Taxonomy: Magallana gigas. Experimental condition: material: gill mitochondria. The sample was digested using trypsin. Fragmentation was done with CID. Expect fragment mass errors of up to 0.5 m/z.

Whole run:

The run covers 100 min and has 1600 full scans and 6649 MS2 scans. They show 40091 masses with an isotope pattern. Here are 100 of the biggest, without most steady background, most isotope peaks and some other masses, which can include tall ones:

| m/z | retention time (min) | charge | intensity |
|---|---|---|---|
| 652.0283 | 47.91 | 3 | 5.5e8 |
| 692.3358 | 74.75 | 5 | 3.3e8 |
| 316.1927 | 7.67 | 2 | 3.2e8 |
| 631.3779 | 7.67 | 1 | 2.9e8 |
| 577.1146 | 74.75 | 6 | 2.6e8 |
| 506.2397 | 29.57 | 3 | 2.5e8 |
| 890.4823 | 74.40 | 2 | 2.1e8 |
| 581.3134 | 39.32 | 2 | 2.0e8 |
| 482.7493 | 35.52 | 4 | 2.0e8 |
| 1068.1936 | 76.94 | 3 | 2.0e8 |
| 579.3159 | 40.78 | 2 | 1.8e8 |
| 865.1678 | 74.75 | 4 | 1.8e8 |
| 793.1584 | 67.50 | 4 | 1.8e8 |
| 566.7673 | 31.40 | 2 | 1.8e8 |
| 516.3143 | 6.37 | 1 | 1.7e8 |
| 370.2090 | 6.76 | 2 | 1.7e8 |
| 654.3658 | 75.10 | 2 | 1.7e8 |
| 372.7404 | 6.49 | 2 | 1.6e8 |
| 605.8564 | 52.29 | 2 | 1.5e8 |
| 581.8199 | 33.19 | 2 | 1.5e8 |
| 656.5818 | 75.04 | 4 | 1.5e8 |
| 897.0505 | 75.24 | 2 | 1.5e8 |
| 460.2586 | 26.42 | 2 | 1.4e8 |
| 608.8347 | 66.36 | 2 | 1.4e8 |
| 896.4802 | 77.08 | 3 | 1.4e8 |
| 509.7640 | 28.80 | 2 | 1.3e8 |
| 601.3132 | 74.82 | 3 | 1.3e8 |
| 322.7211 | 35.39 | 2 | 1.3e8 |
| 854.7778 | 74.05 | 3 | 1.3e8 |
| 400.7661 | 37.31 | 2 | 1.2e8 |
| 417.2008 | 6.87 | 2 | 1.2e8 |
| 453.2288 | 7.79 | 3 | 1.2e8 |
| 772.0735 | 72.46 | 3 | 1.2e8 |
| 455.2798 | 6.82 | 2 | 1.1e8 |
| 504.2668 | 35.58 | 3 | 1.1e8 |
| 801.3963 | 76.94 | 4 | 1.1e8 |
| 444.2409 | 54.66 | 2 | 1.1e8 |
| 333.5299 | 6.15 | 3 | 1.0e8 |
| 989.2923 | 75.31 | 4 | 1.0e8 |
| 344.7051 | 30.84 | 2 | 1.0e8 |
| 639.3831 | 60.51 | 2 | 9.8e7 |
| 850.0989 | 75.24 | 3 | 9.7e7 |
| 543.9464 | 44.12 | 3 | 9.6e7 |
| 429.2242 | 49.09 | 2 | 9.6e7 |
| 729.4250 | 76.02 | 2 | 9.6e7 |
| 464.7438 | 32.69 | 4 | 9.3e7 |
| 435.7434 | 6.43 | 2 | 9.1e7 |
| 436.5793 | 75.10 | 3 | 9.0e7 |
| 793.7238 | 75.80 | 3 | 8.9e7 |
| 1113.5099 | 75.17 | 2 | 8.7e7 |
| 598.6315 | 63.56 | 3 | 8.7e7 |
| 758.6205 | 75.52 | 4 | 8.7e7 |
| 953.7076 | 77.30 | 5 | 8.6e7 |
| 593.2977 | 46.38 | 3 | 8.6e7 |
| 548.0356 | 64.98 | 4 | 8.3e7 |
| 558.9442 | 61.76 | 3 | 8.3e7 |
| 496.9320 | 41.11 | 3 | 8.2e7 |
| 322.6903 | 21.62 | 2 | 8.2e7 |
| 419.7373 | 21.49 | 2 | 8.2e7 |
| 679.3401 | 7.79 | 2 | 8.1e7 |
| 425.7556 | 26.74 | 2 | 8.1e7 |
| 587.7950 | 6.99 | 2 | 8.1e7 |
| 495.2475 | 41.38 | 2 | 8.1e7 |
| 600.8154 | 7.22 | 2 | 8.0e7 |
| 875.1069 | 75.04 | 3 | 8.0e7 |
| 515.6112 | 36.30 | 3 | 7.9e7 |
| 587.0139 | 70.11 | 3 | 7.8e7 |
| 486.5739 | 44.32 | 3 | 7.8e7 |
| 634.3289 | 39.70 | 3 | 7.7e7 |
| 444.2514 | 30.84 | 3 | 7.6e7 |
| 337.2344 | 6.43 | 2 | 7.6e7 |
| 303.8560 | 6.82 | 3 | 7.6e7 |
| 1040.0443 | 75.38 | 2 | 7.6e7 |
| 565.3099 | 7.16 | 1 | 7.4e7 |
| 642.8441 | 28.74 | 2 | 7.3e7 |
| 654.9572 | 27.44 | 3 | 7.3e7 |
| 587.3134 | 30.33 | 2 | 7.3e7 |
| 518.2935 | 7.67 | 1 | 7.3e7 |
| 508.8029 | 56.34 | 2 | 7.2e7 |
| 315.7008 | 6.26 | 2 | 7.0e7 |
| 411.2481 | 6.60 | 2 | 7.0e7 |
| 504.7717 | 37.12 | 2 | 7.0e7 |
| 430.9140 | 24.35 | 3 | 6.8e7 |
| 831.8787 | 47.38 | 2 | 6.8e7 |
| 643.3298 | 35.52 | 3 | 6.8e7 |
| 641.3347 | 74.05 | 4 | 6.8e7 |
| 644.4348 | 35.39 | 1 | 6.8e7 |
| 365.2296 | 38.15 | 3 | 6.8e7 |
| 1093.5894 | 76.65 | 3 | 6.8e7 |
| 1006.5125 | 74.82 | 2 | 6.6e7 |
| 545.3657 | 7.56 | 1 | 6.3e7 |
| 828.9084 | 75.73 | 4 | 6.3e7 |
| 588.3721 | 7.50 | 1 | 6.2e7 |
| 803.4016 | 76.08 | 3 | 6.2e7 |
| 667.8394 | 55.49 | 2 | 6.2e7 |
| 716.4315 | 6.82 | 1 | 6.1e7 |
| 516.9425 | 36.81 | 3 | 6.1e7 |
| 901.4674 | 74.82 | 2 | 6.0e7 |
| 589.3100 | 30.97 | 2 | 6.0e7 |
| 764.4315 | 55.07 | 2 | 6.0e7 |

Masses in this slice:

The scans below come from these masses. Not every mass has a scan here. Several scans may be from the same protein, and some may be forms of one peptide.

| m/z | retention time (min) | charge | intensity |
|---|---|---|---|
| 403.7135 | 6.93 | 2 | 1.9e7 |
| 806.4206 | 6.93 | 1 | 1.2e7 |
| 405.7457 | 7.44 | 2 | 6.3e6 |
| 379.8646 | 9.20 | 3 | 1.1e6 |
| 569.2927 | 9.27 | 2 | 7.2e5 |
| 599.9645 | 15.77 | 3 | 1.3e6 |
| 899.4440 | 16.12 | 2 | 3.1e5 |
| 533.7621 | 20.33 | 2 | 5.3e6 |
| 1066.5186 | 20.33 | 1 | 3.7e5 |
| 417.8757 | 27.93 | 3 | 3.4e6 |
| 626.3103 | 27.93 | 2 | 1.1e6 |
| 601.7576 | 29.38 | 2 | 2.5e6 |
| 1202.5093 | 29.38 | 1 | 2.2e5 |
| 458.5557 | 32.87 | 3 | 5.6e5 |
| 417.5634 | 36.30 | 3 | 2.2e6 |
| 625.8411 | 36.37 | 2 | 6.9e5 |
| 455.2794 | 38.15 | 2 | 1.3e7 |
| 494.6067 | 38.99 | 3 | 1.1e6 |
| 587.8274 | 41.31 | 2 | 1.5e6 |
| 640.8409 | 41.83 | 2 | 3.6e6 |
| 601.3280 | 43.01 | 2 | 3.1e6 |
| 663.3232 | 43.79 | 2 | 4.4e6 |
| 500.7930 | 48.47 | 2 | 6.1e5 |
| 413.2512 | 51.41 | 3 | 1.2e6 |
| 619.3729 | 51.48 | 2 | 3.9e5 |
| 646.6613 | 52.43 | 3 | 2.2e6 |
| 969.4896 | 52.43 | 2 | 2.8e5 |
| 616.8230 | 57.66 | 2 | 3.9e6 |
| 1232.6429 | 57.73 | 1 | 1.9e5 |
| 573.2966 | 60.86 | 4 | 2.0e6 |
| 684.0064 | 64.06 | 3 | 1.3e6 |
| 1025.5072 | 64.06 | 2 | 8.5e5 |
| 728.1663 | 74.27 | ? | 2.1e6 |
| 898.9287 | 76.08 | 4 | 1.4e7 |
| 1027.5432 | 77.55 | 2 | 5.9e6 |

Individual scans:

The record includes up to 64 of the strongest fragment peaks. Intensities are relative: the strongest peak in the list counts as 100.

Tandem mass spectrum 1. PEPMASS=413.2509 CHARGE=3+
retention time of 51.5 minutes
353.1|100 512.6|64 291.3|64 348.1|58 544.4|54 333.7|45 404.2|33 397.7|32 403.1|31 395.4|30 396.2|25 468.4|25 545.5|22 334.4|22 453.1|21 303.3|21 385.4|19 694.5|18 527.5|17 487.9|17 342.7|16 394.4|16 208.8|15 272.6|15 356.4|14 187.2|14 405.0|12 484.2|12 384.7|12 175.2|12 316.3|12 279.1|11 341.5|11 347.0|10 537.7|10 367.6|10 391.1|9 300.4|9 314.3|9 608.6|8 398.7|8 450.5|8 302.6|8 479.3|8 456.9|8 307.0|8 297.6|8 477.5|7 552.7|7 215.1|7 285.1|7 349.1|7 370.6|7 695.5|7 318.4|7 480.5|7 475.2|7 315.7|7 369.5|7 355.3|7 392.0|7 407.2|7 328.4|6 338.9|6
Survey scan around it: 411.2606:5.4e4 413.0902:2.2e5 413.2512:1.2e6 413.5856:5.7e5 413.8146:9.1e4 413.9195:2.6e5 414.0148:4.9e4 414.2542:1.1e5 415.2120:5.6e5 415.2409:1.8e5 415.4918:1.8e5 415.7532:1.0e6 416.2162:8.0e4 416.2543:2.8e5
Assigned peaks:
175.2: y1
187.2: a2
215.1: b2
291.3: b5 2+
303.3: y2
348.1: b6 2+
468.4: b8 2+
484.2: b4
512.6: y8 2+
544.4: y4
545.5: y4 isotope
694.5: b6
695.5: b6 isotope
Call: DVRLPIQLQR
Reliability: 99%
From: Mechanosensory protein 2 (CGI_10014243, K1Q525, Magallana gigas)

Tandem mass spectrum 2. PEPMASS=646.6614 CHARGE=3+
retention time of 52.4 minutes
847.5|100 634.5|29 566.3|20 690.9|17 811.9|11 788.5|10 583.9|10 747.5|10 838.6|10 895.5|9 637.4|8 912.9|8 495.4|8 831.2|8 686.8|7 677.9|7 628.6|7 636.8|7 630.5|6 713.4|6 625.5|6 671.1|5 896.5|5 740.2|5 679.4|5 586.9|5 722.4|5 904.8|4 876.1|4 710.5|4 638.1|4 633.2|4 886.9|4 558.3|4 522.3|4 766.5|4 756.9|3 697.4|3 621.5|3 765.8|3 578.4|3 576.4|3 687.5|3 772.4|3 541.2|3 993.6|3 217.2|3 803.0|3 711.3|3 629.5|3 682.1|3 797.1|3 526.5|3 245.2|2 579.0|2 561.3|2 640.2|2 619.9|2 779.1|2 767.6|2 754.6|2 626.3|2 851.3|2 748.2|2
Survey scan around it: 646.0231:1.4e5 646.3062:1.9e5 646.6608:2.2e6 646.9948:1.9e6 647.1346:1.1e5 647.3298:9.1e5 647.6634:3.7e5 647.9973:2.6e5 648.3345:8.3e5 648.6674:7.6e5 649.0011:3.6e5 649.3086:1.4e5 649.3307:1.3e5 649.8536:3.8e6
Assigned peaks:
245.2: b2
495.4: y4
526.5: y9 2+
558.3: b5
566.3: y5
583.9: y10 2+
634.5: y11 2+
679.4: y6
690.9: y12 2+
747.5: y13 2+
766.5: y7
767.6: y7 isotope
772.4: b7
811.9: y14 2+
838.6: y15-H2O 2+
847.5: y15 2+
895.5: y8
912.9: y16 2+
Call: LMAELLTDRESIASNM[+15.9949]K
Reliability: 99%
From: Mechanosensory protein 2 (CGI_10014243, K1Q525, Magallana gigas)

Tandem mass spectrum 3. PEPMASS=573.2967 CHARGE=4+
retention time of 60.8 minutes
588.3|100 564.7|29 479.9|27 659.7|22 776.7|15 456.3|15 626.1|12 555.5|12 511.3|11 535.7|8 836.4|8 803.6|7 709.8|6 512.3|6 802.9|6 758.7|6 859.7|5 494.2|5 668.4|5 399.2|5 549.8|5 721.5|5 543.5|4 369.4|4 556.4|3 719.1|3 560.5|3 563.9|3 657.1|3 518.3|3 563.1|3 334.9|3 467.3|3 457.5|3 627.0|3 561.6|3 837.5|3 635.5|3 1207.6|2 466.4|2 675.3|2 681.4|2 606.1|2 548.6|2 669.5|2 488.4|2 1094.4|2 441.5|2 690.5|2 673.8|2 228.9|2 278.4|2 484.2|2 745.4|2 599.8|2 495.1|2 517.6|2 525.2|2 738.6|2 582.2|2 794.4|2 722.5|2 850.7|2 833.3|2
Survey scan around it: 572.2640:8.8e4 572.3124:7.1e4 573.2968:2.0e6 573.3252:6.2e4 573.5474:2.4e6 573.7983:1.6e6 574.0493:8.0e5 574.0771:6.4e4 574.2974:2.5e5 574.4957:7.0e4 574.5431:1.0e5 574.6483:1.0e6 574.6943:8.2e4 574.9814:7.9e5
Assigned peaks:
334.9: y6 2+
369.4: y3
456.3: y4
457.5: y4 isotope
479.9: y12 3+
511.3: b4-H2O or b9-H2O 2+
555.5: y5
556.4: y5 isotope
588.3: y15 3+
659.7: y17 3+
668.4: y6
669.5: y6 isotope
719.1: y12 2+
776.7: y13 2+
836.4: b7-H2O
Call: QWTLPIDGKYQYELVSHGR
Reliability: 99%
From: Uncharacterized protein (A0A8W8M1D6, Magallana gigas)

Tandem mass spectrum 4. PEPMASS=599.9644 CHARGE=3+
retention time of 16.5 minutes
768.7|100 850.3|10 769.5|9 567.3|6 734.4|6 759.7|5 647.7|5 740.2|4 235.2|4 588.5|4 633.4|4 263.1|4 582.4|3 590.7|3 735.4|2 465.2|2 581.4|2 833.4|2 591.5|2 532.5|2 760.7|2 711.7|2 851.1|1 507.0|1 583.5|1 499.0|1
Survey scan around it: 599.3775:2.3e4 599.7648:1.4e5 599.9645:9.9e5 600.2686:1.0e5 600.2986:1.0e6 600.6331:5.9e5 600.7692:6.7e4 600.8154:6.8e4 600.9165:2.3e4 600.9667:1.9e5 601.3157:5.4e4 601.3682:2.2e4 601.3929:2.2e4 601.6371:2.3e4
Assigned peaks:
235.2: a2
263.1: b2
567.3: y15 3+
633.4: y5
647.7: y11 2+
740.2: y13 2+
768.7: y14 2+
850.3: y15 2+
Call: VYGGQTESQSKPYTPR
Reliability: 90%
From: Citramalyl-CoA lyase, mitochondrial (CGI_10013789, K1Q0S7, Magallana gigas)

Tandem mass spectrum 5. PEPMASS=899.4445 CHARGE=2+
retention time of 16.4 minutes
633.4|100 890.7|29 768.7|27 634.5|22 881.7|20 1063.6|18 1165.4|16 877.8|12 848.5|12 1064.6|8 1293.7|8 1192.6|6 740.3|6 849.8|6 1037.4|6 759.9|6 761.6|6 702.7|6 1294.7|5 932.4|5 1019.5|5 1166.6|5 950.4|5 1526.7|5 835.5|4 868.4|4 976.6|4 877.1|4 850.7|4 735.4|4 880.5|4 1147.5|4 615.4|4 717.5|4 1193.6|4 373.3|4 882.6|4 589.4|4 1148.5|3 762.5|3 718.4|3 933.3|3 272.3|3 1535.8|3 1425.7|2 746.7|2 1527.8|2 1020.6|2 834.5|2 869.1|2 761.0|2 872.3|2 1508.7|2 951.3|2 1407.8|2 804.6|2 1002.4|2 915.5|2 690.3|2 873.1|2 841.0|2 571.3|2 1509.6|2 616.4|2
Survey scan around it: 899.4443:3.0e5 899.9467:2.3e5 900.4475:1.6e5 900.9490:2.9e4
Assigned peaks:
272.3: y2
373.3: y3
589.4: b6-NH3
615.4: y5-H2O
633.4: y5
634.5: y5 isotope
717.5: b7-H2O
735.4: b7
768.7: y14 2+
848.5: y7
890.7: precursor-H2O 2+
932.4: b9-H2O
933.3: b9-H2O isotope
950.4: b9
951.3: b9 isotope
976.6: y8
1019.5: b10-H2O
1037.4: b10
1063.6: y9
1064.6: y9 isotope
1147.5: b11-H2O
1165.4: b11
1192.6: y10
1193.6: y10 isotope
1293.7: y11
1294.7: y11 isotope
1425.7: b13
1526.7: b14
1527.8: b14 isotope
1535.8: y14
Call: VYGGQTESQSKPYTPR
Reliability: 99%
From: Citramalyl-CoA lyase, mitochondrial (CGI_10013789, K1Q0S7, Magallana gigas)

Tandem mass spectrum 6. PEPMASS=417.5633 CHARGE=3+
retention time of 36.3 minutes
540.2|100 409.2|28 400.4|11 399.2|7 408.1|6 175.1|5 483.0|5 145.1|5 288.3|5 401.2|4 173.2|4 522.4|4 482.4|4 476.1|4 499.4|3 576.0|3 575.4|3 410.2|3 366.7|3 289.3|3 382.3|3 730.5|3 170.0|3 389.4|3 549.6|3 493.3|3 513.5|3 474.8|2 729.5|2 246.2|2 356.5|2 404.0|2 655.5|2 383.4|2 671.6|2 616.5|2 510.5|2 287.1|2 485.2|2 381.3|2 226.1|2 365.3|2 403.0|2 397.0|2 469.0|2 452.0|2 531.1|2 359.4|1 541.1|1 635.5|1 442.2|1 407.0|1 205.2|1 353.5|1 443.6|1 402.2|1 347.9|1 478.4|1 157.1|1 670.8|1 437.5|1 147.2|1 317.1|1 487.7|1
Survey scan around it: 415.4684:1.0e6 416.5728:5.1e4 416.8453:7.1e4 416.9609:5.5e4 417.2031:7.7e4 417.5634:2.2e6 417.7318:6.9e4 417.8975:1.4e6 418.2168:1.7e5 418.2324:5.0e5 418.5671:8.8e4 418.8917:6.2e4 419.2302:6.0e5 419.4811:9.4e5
Assigned peaks:
173.2: b2
175.1: y1
246.2: y2
288.3: b3
409.2: y3
410.2: y3 isotope
482.4: y8 2+
522.4: y4
540.2: y9 2+
575.4: y10 2+
729.5: b7
Call: TADAKELLYAR
Reliability: 99%
From: Citramalyl-CoA lyase, mitochondrial (CGI_10013789, K1Q0S7, Magallana gigas)

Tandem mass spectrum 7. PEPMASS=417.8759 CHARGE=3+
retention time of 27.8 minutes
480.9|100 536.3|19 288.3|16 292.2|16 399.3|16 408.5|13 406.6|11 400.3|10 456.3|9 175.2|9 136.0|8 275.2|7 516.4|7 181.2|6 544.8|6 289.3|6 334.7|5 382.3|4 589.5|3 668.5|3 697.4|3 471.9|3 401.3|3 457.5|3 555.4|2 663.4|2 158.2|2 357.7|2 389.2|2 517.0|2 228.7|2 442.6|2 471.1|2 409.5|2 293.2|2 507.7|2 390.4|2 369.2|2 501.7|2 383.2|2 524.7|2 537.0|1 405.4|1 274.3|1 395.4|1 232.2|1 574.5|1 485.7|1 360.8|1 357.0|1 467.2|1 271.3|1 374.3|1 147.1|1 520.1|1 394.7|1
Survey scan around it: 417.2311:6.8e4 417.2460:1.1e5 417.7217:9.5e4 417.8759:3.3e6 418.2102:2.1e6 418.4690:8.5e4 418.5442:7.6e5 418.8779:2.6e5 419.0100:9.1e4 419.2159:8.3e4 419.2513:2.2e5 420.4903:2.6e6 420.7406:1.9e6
Compared with scan 3, the neutral mass is about 1038.55 Da lighter. Recurring here: scan 3's y4, y5, y6 and y6 2+.
Assigned peaks:
158.2: y1-NH3
175.2: y1
275.2: b2-NH3
292.2: b2
334.7: y6 2+
399.3: y7 2+
456.3: y4
471.9: y8-H2O 2+
480.9: y8 2+
544.8: y9 2+
555.4: y5
668.5: y6
697.4: b5
Call: YQYELVSHGR
Reliability: 99%
From: Uncharacterized protein (A0A8W8M1D6, Magallana gigas)

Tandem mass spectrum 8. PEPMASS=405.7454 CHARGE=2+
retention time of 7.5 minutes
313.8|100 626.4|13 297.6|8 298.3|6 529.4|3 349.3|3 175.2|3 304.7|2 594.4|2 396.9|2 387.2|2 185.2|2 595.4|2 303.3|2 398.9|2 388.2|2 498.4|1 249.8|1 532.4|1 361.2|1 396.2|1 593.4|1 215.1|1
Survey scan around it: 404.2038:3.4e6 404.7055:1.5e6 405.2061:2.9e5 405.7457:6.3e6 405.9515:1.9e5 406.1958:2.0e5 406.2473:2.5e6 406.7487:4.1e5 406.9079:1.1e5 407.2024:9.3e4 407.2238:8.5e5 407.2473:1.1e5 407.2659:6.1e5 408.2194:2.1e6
Assigned peaks:
185.2: b2
304.7: y5-H2O 2+
313.8: y5 2+
396.9: precursor-H2O 2+
626.4: y5
Call: ALEPPRK
Reliability: 30%
Competing matches: SPPLLQR (25%)
The fragments do not clearly separate these candidates.
From: L-threonine 3-dehydrogenase, mitochondrial (A0A8W8JSL9, Magallana gigas), if the peptide is right

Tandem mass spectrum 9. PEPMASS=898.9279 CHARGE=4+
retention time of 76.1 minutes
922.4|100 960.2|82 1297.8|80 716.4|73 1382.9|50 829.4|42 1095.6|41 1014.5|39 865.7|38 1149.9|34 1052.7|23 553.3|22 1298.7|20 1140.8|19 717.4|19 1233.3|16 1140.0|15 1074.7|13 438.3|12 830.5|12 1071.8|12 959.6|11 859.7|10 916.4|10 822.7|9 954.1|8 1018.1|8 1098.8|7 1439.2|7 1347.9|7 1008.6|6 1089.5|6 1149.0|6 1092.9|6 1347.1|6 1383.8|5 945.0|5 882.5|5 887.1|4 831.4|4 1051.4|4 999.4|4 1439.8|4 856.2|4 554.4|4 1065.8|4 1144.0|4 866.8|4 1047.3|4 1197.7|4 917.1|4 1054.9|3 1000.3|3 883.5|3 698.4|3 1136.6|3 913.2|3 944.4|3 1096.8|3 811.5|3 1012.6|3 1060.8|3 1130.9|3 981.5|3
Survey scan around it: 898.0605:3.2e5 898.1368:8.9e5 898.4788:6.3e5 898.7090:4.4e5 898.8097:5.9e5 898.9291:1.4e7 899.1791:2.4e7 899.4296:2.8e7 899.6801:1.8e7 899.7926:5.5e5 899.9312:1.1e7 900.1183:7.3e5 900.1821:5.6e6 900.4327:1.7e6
Assigned peaks:
438.3: y4
553.3: y5
698.4: y6-H2O
716.4: y6
717.4: y6 isotope
811.5: y7-H2O
822.7: b22 3+
829.4: y7
830.5: y7 isotope
865.7: b23 3+
882.5: y8-H2O
916.4: b25-H2O 3+
922.4: b25 3+
960.2: b26 3+
981.5: y9-H2O
999.4: y9
1000.3: y9 isotope
1014.5: b27 3+
1018.1: b18 2+
1052.7: b28 3+
1071.8: b29 3+
1074.7: b19 2+
1095.6: b30 3+
1140.0: b20 2+
1149.9: b31 3+
1233.3: b22 2+
1297.8: b23 2+
1347.1: b24 2+
1382.9: b25 2+
1439.2: b26 2+
Call: DALNSAMDEELARDEKVFLMGEEVALYDGAYK
Reliability: 99%
From: Pyruvate dehydrogenase E1 component subunit beta (A0A8W8LUK7, Magallana gigas)

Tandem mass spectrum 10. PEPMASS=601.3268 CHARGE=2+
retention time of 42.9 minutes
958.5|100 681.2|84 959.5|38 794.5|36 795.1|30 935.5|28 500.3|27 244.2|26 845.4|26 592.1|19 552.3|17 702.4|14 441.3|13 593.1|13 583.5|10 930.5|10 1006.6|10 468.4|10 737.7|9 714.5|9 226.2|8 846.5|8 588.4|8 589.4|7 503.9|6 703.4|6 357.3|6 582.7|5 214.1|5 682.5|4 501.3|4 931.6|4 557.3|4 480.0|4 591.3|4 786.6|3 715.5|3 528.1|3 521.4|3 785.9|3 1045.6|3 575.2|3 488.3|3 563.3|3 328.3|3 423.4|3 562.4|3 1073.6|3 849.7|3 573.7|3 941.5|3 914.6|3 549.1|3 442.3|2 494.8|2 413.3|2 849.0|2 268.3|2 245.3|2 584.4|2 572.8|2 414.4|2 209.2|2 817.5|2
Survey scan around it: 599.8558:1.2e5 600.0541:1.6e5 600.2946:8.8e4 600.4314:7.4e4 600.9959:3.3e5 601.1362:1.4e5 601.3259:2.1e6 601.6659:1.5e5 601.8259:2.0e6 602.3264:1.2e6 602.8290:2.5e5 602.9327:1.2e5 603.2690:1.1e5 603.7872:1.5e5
Assigned peaks:
226.2: y2-H2O
244.2: y2
488.3: y4
500.3: b4
501.3: b4 isotope
702.4: y6
703.4: y6 isotope
714.5: b6
715.5: b6 isotope
845.4: b7
846.5: b7 isotope
914.6: y8
930.5: a8
941.5: b8-NH3
958.5: b8
959.5: b8 isotope
1045.6: y9
Call: RMPDTLMLPK
Reliability: 99%
From: Citramalyl-CoA lyase, mitochondrial (CGI_10013789, K1Q0S7, Magallana gigas)

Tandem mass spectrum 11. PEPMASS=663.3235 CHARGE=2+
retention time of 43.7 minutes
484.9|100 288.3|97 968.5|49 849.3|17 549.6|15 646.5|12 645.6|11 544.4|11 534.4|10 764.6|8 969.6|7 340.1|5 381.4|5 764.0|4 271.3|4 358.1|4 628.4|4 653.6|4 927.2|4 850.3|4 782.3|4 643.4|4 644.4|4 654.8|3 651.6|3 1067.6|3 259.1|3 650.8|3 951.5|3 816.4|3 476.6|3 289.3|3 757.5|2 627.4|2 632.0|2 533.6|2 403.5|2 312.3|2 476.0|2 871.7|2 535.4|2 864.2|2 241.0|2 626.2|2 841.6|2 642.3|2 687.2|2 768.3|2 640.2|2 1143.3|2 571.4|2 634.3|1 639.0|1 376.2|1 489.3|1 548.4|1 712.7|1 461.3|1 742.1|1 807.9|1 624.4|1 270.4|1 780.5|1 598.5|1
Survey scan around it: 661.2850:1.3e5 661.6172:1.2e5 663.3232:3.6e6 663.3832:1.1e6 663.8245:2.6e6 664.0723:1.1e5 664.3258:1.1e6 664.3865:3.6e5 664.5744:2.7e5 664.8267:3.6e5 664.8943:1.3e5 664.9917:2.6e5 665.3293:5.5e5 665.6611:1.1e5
Assigned peaks:
259.1: b2
340.1: b3-H2O
358.1: b3
381.4: y3
484.9: y8 2+
534.4: y9 2+
544.4: y4
643.4: y5
757.5: y6
782.3: b7
951.5: y8-NH3
968.5: y8
969.6: y8 isotope
1067.6: y9
Call: EEVPNNVYSFK
Reliability: 99%
From: Uncharacterized protein (A0A8W8M1D6, Magallana gigas)

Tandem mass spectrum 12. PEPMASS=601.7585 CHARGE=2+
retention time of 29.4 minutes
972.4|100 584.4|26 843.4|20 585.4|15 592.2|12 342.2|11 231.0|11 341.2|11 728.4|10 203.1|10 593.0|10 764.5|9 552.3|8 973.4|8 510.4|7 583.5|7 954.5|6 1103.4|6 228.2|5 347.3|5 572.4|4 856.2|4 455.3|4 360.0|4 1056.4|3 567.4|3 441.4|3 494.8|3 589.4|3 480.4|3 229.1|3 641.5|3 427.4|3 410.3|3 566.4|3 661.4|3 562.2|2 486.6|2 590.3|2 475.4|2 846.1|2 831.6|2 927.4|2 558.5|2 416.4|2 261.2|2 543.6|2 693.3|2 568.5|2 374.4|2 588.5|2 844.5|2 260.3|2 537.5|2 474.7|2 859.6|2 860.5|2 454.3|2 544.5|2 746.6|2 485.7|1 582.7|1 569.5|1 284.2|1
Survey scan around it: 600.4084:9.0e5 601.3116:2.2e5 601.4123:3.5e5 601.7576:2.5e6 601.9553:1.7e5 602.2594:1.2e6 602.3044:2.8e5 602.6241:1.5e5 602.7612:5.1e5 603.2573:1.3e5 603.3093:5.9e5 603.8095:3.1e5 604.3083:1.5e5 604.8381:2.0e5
Assigned peaks:
203.1: a2
231.0: b2
342.2: b3-H2O
347.3: y3
360.0: b3
510.4: y4
552.3: y9 2+
562.2: b5
693.3: b6
728.4: y6
843.4: y7
844.5: y7 isotope
856.2: b7
927.4: b8
954.5: y8-H2O
972.4: y8
973.4: y8 isotope
1056.4: b9
1103.4: y9
Call: VMEDSMYAEK
Reliability: 99%
From: Uncharacterized protein (A0A8W8M1D6, Magallana gigas)

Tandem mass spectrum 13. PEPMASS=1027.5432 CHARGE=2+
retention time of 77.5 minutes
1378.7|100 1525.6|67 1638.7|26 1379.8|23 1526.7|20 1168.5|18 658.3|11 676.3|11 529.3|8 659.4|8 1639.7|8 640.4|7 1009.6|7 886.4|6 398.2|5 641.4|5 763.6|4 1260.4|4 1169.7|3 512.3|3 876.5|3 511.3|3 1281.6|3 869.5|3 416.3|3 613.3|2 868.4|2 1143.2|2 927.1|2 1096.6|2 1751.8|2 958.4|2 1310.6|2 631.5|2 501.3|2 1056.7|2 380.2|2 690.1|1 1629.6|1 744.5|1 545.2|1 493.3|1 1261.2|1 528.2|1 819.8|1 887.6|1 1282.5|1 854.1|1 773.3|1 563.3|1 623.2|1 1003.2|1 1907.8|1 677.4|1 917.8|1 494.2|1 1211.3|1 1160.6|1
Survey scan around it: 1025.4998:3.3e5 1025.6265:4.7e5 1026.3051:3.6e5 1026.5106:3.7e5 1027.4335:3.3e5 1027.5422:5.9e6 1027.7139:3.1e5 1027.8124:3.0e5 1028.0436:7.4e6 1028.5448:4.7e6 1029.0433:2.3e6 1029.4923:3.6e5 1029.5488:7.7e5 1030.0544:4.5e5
Assigned peaks:
398.2: b4-H2O
416.3: b4
511.3: b5-H2O
512.3: b5-NH3
529.3: b5
613.3: y5
658.3: b6-H2O
676.3: b6
677.4: b6 isotope
763.6: y13 2+
773.3: b7
868.4: b8-H2O
869.5: b8-NH3
876.5: y15 2+
886.4: b8
887.6: b8 isotope
927.1: y16 2+
1096.6: b10
1168.5: y10
1169.7: y10 isotope
1281.6: y11
1282.5: y11 isotope
1310.6: b12
1378.7: y12
1379.8: y12 isotope
1525.6: y13
1526.7: y13 isotope
1638.7: y14
1639.7: y14 isotope
Call: NSTIIFPLPIDVMATFM[+15.9949]K
Reliability: 55%
Competing matches: NSTIIFPLPIDVM[+15.9949]ATFMK (45%)
The peaks do not settle the modification site.
From: Mechanosensory protein 2 (CGI_10014243, K1Q525, Magallana gigas)

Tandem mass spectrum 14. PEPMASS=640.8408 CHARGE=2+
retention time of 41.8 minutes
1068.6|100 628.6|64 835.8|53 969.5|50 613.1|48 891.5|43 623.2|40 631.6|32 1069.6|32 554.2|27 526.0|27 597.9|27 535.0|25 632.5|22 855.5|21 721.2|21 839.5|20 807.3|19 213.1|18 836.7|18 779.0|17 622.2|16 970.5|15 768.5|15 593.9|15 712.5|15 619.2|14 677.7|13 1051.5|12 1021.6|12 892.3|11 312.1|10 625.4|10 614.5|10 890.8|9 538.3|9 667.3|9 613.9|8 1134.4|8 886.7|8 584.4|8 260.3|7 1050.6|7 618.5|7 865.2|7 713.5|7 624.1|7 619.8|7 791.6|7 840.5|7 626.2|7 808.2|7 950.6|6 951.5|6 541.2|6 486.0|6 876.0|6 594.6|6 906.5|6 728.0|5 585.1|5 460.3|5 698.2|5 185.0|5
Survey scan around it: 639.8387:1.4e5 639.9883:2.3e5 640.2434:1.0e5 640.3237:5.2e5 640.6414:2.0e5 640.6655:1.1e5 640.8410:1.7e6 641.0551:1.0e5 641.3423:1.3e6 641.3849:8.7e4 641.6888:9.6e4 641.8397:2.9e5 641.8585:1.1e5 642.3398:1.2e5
Assigned peaks:
185.0: a2
213.1: b2
260.3: y2
312.1: b3
535.0: y9 2+
538.3: y4
584.4: y10 2+
614.5: b6
631.6: precursor-H2O 2+
667.3: y5
768.5: y6
855.5: y7
906.5: b8
969.5: y8
970.5: y8 isotope
1021.6: b9
1050.6: y9-H2O
1051.5: y9-NH3
1068.6: y9
1069.6: y9 isotope
1134.4: b10
Call: LVVNSTEYDIK
Reliability: 99%
From: Calcium uniporter protein (CGI_10005386, K1QGP7, Magallana gigas)

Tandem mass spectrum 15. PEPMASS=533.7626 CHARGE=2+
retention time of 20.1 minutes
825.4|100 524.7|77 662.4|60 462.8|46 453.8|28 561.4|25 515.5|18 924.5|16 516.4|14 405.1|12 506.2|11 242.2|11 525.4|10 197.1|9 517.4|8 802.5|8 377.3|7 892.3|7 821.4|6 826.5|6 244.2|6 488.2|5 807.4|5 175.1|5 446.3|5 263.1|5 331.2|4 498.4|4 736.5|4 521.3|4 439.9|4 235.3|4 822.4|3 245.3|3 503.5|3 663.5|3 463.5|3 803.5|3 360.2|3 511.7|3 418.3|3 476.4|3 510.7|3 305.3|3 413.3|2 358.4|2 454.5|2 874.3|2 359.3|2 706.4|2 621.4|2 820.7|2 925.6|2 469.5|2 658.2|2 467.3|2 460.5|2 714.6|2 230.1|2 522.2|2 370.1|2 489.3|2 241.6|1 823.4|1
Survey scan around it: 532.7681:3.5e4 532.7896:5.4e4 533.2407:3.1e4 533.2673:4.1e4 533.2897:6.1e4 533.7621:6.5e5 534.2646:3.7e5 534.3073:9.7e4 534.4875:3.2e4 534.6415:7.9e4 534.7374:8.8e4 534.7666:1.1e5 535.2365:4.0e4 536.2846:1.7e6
Assigned peaks:
175.1: y1
242.2: b3
331.2: y3
377.3: a4
413.3: y7 2+
446.3: y4
453.8: y8-H2O 2+
462.8: y8 2+
498.4: y9 2+
506.2: b5
524.7: precursor-H2O 2+
561.4: y5
662.4: y6
663.5: y6 isotope
807.4: y7-H2O
825.4: y7
826.5: y7 isotope
924.5: y8
925.6: y8 isotope
Call: AAVYTDDGVR
Reliability: 99%
From: Calcium uniporter protein (CGI_10005386, K1QGP7, Magallana gigas)

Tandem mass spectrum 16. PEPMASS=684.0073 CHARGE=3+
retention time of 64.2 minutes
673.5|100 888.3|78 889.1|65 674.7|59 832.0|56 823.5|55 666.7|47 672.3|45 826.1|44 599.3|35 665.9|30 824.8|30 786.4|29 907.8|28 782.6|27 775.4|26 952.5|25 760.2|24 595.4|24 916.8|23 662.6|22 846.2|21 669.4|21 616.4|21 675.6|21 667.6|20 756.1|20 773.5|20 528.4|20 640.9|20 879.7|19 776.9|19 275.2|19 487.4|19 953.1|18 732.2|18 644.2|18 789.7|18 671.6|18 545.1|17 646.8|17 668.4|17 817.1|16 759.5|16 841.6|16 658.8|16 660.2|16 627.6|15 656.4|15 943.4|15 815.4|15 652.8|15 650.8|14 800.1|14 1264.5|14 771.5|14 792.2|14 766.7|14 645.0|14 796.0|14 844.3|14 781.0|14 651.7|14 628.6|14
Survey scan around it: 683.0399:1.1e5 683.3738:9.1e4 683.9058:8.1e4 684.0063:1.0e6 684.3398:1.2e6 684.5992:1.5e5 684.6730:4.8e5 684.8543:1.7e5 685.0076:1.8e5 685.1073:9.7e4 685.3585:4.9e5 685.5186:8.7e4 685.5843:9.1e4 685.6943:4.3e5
Assigned peaks:
275.2: y3
487.4: y5
616.4: y6
646.8: y12 2+
656.4: y7-NH3
673.5: y7
732.2: y14 2+
773.5: b15-H2O 2+
775.4: y15 2+
782.6: b15 2+
786.4: y8
826.1: y16 2+
832.0: b16 2+
888.3: b17 2+
952.5: b19 2+
1264.5: b12
Call: VNSVTSGLM[+15.9949]EDDLGEVLGAK
Reliability: 99%
From: Citramalyl-CoA lyase, mitochondrial (CGI_10013789, K1Q0S7, Magallana gigas)

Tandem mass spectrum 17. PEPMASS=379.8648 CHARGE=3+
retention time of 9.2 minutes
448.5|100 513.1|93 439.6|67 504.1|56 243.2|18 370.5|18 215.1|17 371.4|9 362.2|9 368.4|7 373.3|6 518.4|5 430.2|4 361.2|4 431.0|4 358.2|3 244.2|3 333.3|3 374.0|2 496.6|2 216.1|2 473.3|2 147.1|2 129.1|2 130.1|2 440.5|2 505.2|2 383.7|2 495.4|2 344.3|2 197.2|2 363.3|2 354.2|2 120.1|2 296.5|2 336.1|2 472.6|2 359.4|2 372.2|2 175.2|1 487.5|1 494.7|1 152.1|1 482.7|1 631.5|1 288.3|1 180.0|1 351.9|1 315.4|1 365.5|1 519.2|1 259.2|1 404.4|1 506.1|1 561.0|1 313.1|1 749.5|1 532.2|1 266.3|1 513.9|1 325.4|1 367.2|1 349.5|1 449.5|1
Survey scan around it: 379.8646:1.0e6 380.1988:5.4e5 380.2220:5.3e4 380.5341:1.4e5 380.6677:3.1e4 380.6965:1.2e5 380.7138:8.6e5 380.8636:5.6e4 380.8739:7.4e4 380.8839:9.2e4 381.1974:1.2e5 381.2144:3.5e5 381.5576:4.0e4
Assigned peaks:
129.1: y1-H2O
147.1: y1
215.1: a2
243.2: b2
333.3: y5 2+
374.0: precursor-H2O 3+
448.5: y7 2+
473.3: b4
504.1: y8-H2O 2+
513.1: y8 2+
518.4: y4
519.2: y4 isotope
Call: LEETFNKEK
Reliability: 99%
From: Uncharacterized protein (A0A8W8M1D6, Magallana gigas)

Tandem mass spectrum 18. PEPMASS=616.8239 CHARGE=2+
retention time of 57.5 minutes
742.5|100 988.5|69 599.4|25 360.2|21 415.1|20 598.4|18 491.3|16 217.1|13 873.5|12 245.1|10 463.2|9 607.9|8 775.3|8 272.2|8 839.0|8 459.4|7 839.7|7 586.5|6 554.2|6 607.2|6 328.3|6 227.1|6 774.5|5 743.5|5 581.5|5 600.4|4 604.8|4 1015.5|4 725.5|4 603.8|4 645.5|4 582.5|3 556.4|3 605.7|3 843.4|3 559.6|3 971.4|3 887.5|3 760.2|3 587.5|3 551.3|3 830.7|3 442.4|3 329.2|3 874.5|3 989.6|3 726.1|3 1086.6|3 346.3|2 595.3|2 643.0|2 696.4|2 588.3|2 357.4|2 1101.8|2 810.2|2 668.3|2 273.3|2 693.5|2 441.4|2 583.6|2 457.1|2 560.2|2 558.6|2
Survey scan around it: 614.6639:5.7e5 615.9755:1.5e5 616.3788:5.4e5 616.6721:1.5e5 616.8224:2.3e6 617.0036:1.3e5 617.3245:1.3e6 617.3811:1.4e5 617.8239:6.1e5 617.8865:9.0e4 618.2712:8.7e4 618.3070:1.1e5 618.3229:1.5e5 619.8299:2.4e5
Assigned peaks:
217.1: a2
227.1: b2-H2O
245.1: b2
328.3: y3-H2O
346.3: y3
360.2: b3
441.4: y4-H2O
442.4: y4-NH3
459.4: y4
463.2: a4
491.3: b4
588.3: b5
607.9: precursor-H2O 2+
645.5: y6
725.5: y7-NH3
742.5: y7
743.5: y7 isotope
774.5: b7
873.5: y8
874.5: y8 isotope
887.5: b8
971.4: y9-NH3
988.5: y9
989.6: y9 isotope
1015.5: b9
1086.6: b10
1101.8: y10
Call: MIDMPSVLQAK
Reliability: 99%
From: Citramalyl-CoA lyase, mitochondrial (CGI_10013789, K1Q0S7, Magallana gigas)

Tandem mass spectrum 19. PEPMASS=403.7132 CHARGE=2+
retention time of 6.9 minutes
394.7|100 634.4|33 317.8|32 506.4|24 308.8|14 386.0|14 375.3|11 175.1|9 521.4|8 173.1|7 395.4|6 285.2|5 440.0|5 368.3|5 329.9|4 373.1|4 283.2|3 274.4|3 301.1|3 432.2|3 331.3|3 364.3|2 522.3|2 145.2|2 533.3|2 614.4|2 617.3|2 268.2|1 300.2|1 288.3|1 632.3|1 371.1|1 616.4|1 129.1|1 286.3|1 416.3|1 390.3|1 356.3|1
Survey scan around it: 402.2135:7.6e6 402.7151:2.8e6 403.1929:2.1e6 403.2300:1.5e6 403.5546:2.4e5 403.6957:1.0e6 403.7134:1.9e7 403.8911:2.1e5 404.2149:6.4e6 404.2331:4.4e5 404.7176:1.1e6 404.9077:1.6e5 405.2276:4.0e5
Assigned peaks:
145.2: a2
173.1: b2
175.1: y1
274.4: y2
283.2: b3-H2O
301.1: b3
308.8: y5-H2O 2+
317.8: y5 2+
368.3: y6 2+
375.3: y3
394.7: precursor-H2O 2+
432.2: b4
506.4: y4
533.3: b5
632.3: b6
634.4: y5
Call: ATQMTVR
Reliability: 99%
From: Pyruvate dehydrogenase E1 component subunit beta (A0A8W8LUK7, Magallana gigas)

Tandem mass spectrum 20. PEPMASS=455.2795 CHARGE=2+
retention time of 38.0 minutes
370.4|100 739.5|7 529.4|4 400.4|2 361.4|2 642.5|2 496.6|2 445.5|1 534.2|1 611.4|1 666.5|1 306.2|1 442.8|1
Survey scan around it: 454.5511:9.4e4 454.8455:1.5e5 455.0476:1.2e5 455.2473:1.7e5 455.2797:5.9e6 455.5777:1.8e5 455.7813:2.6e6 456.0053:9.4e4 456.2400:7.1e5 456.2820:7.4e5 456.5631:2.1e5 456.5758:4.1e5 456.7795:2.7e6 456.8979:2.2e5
Assigned peaks:
529.4: b5
666.5: b6
Call: VSTLKHPK
Reliability: 45%
From: Uncharacterized protein (A0A8W8MJN7, Magallana gigas), if the peptide is right

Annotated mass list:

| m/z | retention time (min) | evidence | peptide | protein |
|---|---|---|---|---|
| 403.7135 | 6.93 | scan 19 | ATQMTVR | Pyruvate dehydrogenase E1 component subunit beta (A0A8W8LUK7) |
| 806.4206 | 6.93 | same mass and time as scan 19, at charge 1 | ATQMTVR | Pyruvate dehydrogenase E1 component subunit beta (A0A8W8LUK7) |
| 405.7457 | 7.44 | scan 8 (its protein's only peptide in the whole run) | ALEPPRK (only a guess) | L-threonine 3-dehydrogenase, mitochondrial (A0A8W8JSL9), if the peptide is right (rests on one peptide) |
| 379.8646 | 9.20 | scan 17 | LEETFNKEK | Uncharacterized protein (A0A8W8M1D6) |
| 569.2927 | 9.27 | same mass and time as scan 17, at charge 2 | LEETFNKEK | Uncharacterized protein (A0A8W8M1D6) |
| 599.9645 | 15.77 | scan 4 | VYGGQTESQSKPYTPR | Citramalyl-CoA lyase, mitochondrial (K1Q0S7) |
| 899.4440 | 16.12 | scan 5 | VYGGQTESQSKPYTPR | Citramalyl-CoA lyase, mitochondrial (K1Q0S7) |
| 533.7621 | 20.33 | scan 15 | AAVYTDDGVR | Calcium uniporter protein (K1QGP7) |
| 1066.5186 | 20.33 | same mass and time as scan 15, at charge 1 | AAVYTDDGVR | Calcium uniporter protein (K1QGP7) |
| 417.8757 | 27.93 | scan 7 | YQYELVSHGR | Uncharacterized protein (A0A8W8M1D6) |
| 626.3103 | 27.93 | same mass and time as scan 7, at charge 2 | YQYELVSHGR | Uncharacterized protein (A0A8W8M1D6) |
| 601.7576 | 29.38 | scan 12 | VMEDSMYAEK | Uncharacterized protein (A0A8W8M1D6) |
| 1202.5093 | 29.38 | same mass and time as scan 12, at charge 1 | VMEDSMYAEK | Uncharacterized protein (A0A8W8M1D6) |
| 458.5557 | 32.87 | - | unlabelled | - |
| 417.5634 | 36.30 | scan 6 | TADAKELLYAR | Citramalyl-CoA lyase, mitochondrial (K1Q0S7) |
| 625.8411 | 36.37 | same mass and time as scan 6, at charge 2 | TADAKELLYAR | Citramalyl-CoA lyase, mitochondrial (K1Q0S7) |
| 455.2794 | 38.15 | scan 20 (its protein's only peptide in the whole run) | VSTLKHPK (only a guess) | Uncharacterized protein (A0A8W8MJN7), if the peptide is right (rests on one peptide) |
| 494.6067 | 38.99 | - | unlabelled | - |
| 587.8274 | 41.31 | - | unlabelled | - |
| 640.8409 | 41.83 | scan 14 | LVVNSTEYDIK | Calcium uniporter protein (K1QGP7) |
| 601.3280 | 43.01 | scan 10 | RMPDTLMLPK | Citramalyl-CoA lyase, mitochondrial (K1Q0S7) |
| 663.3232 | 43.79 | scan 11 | EEVPNNVYSFK | Uncharacterized protein (A0A8W8M1D6) |
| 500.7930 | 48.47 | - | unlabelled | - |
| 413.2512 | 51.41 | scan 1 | DVRLPIQLQR | Mechanosensory protein 2 (K1Q525) |
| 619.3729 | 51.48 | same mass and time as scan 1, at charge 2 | DVRLPIQLQR | Mechanosensory protein 2 (K1Q525) |
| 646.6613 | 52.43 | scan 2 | LMAELLTDRESIASNM[+15.9949]K | Mechanosensory protein 2 (K1Q525) |
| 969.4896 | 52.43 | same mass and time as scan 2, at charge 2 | LMAELLTDRESIASNM[+15.9949]K | Mechanosensory protein 2 (K1Q525) |
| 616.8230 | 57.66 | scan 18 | MIDMPSVLQAK | Citramalyl-CoA lyase, mitochondrial (K1Q0S7) |
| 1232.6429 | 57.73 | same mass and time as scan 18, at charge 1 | MIDMPSVLQAK | Citramalyl-CoA lyase, mitochondrial (K1Q0S7) |
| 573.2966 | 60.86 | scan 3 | QWTLPIDGKYQYELVSHGR | Uncharacterized protein (A0A8W8M1D6) |
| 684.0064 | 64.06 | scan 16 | VNSVTSGLM[+15.9949]EDDLGEVLGAK | Citramalyl-CoA lyase, mitochondrial (K1Q0S7) |
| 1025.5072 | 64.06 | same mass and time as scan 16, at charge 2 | VNSVTSGLM[+15.9949]EDDLGEVLGAK | Citramalyl-CoA lyase, mitochondrial (K1Q0S7) |
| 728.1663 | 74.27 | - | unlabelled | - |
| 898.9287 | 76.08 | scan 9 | DALNSAMDEELARDEKVFLMGEEVALYDGAYK | Pyruvate dehydrogenase E1 component subunit beta (A0A8W8LUK7) |
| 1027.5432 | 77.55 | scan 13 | NSTIIFPLPIDVMATFM[+15.9949]K (site uncertain) | Mechanosensory protein 2 (K1Q525) |

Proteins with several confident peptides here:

- Scans 1, 2 and 13: 3 peptides of Mechanosensory protein 2 (CGI_10014243, K1Q525, Magallana gigas). These scans cover residues 133-149, 170-179 and 337-354 of its 355 residues.
- Scans 3, 7, 11, 12 and 17: 5 peptides of Uncharacterized protein (A0A8W8M1D6, Magallana gigas). These scans cover residues 338-356, 426-435, 439-449 and 530-538 of its 603 residues.
- Scans 4, 5, 6, 10, 16 and 18: 5 peptides of Citramalyl-CoA lyase, mitochondrial (CGI_10013789, K1Q0S7, Magallana gigas). These scans cover residues 25-40, 103-132, 212-222 and 314-324 of its 338 residues.
- Scans 9 and 19: 2 peptides of Pyruvate dehydrogenase E1 component subunit beta (A0A8W8LUK7, Magallana gigas). These scans cover residues 37-75 of its 367 residues.
- Scans 14 and 15: 2 peptides of Calcium uniporter protein (CGI_10005386, K1QGP7, Magallana gigas). These scans cover residues 102-111 and 128-138 of its 331 residues.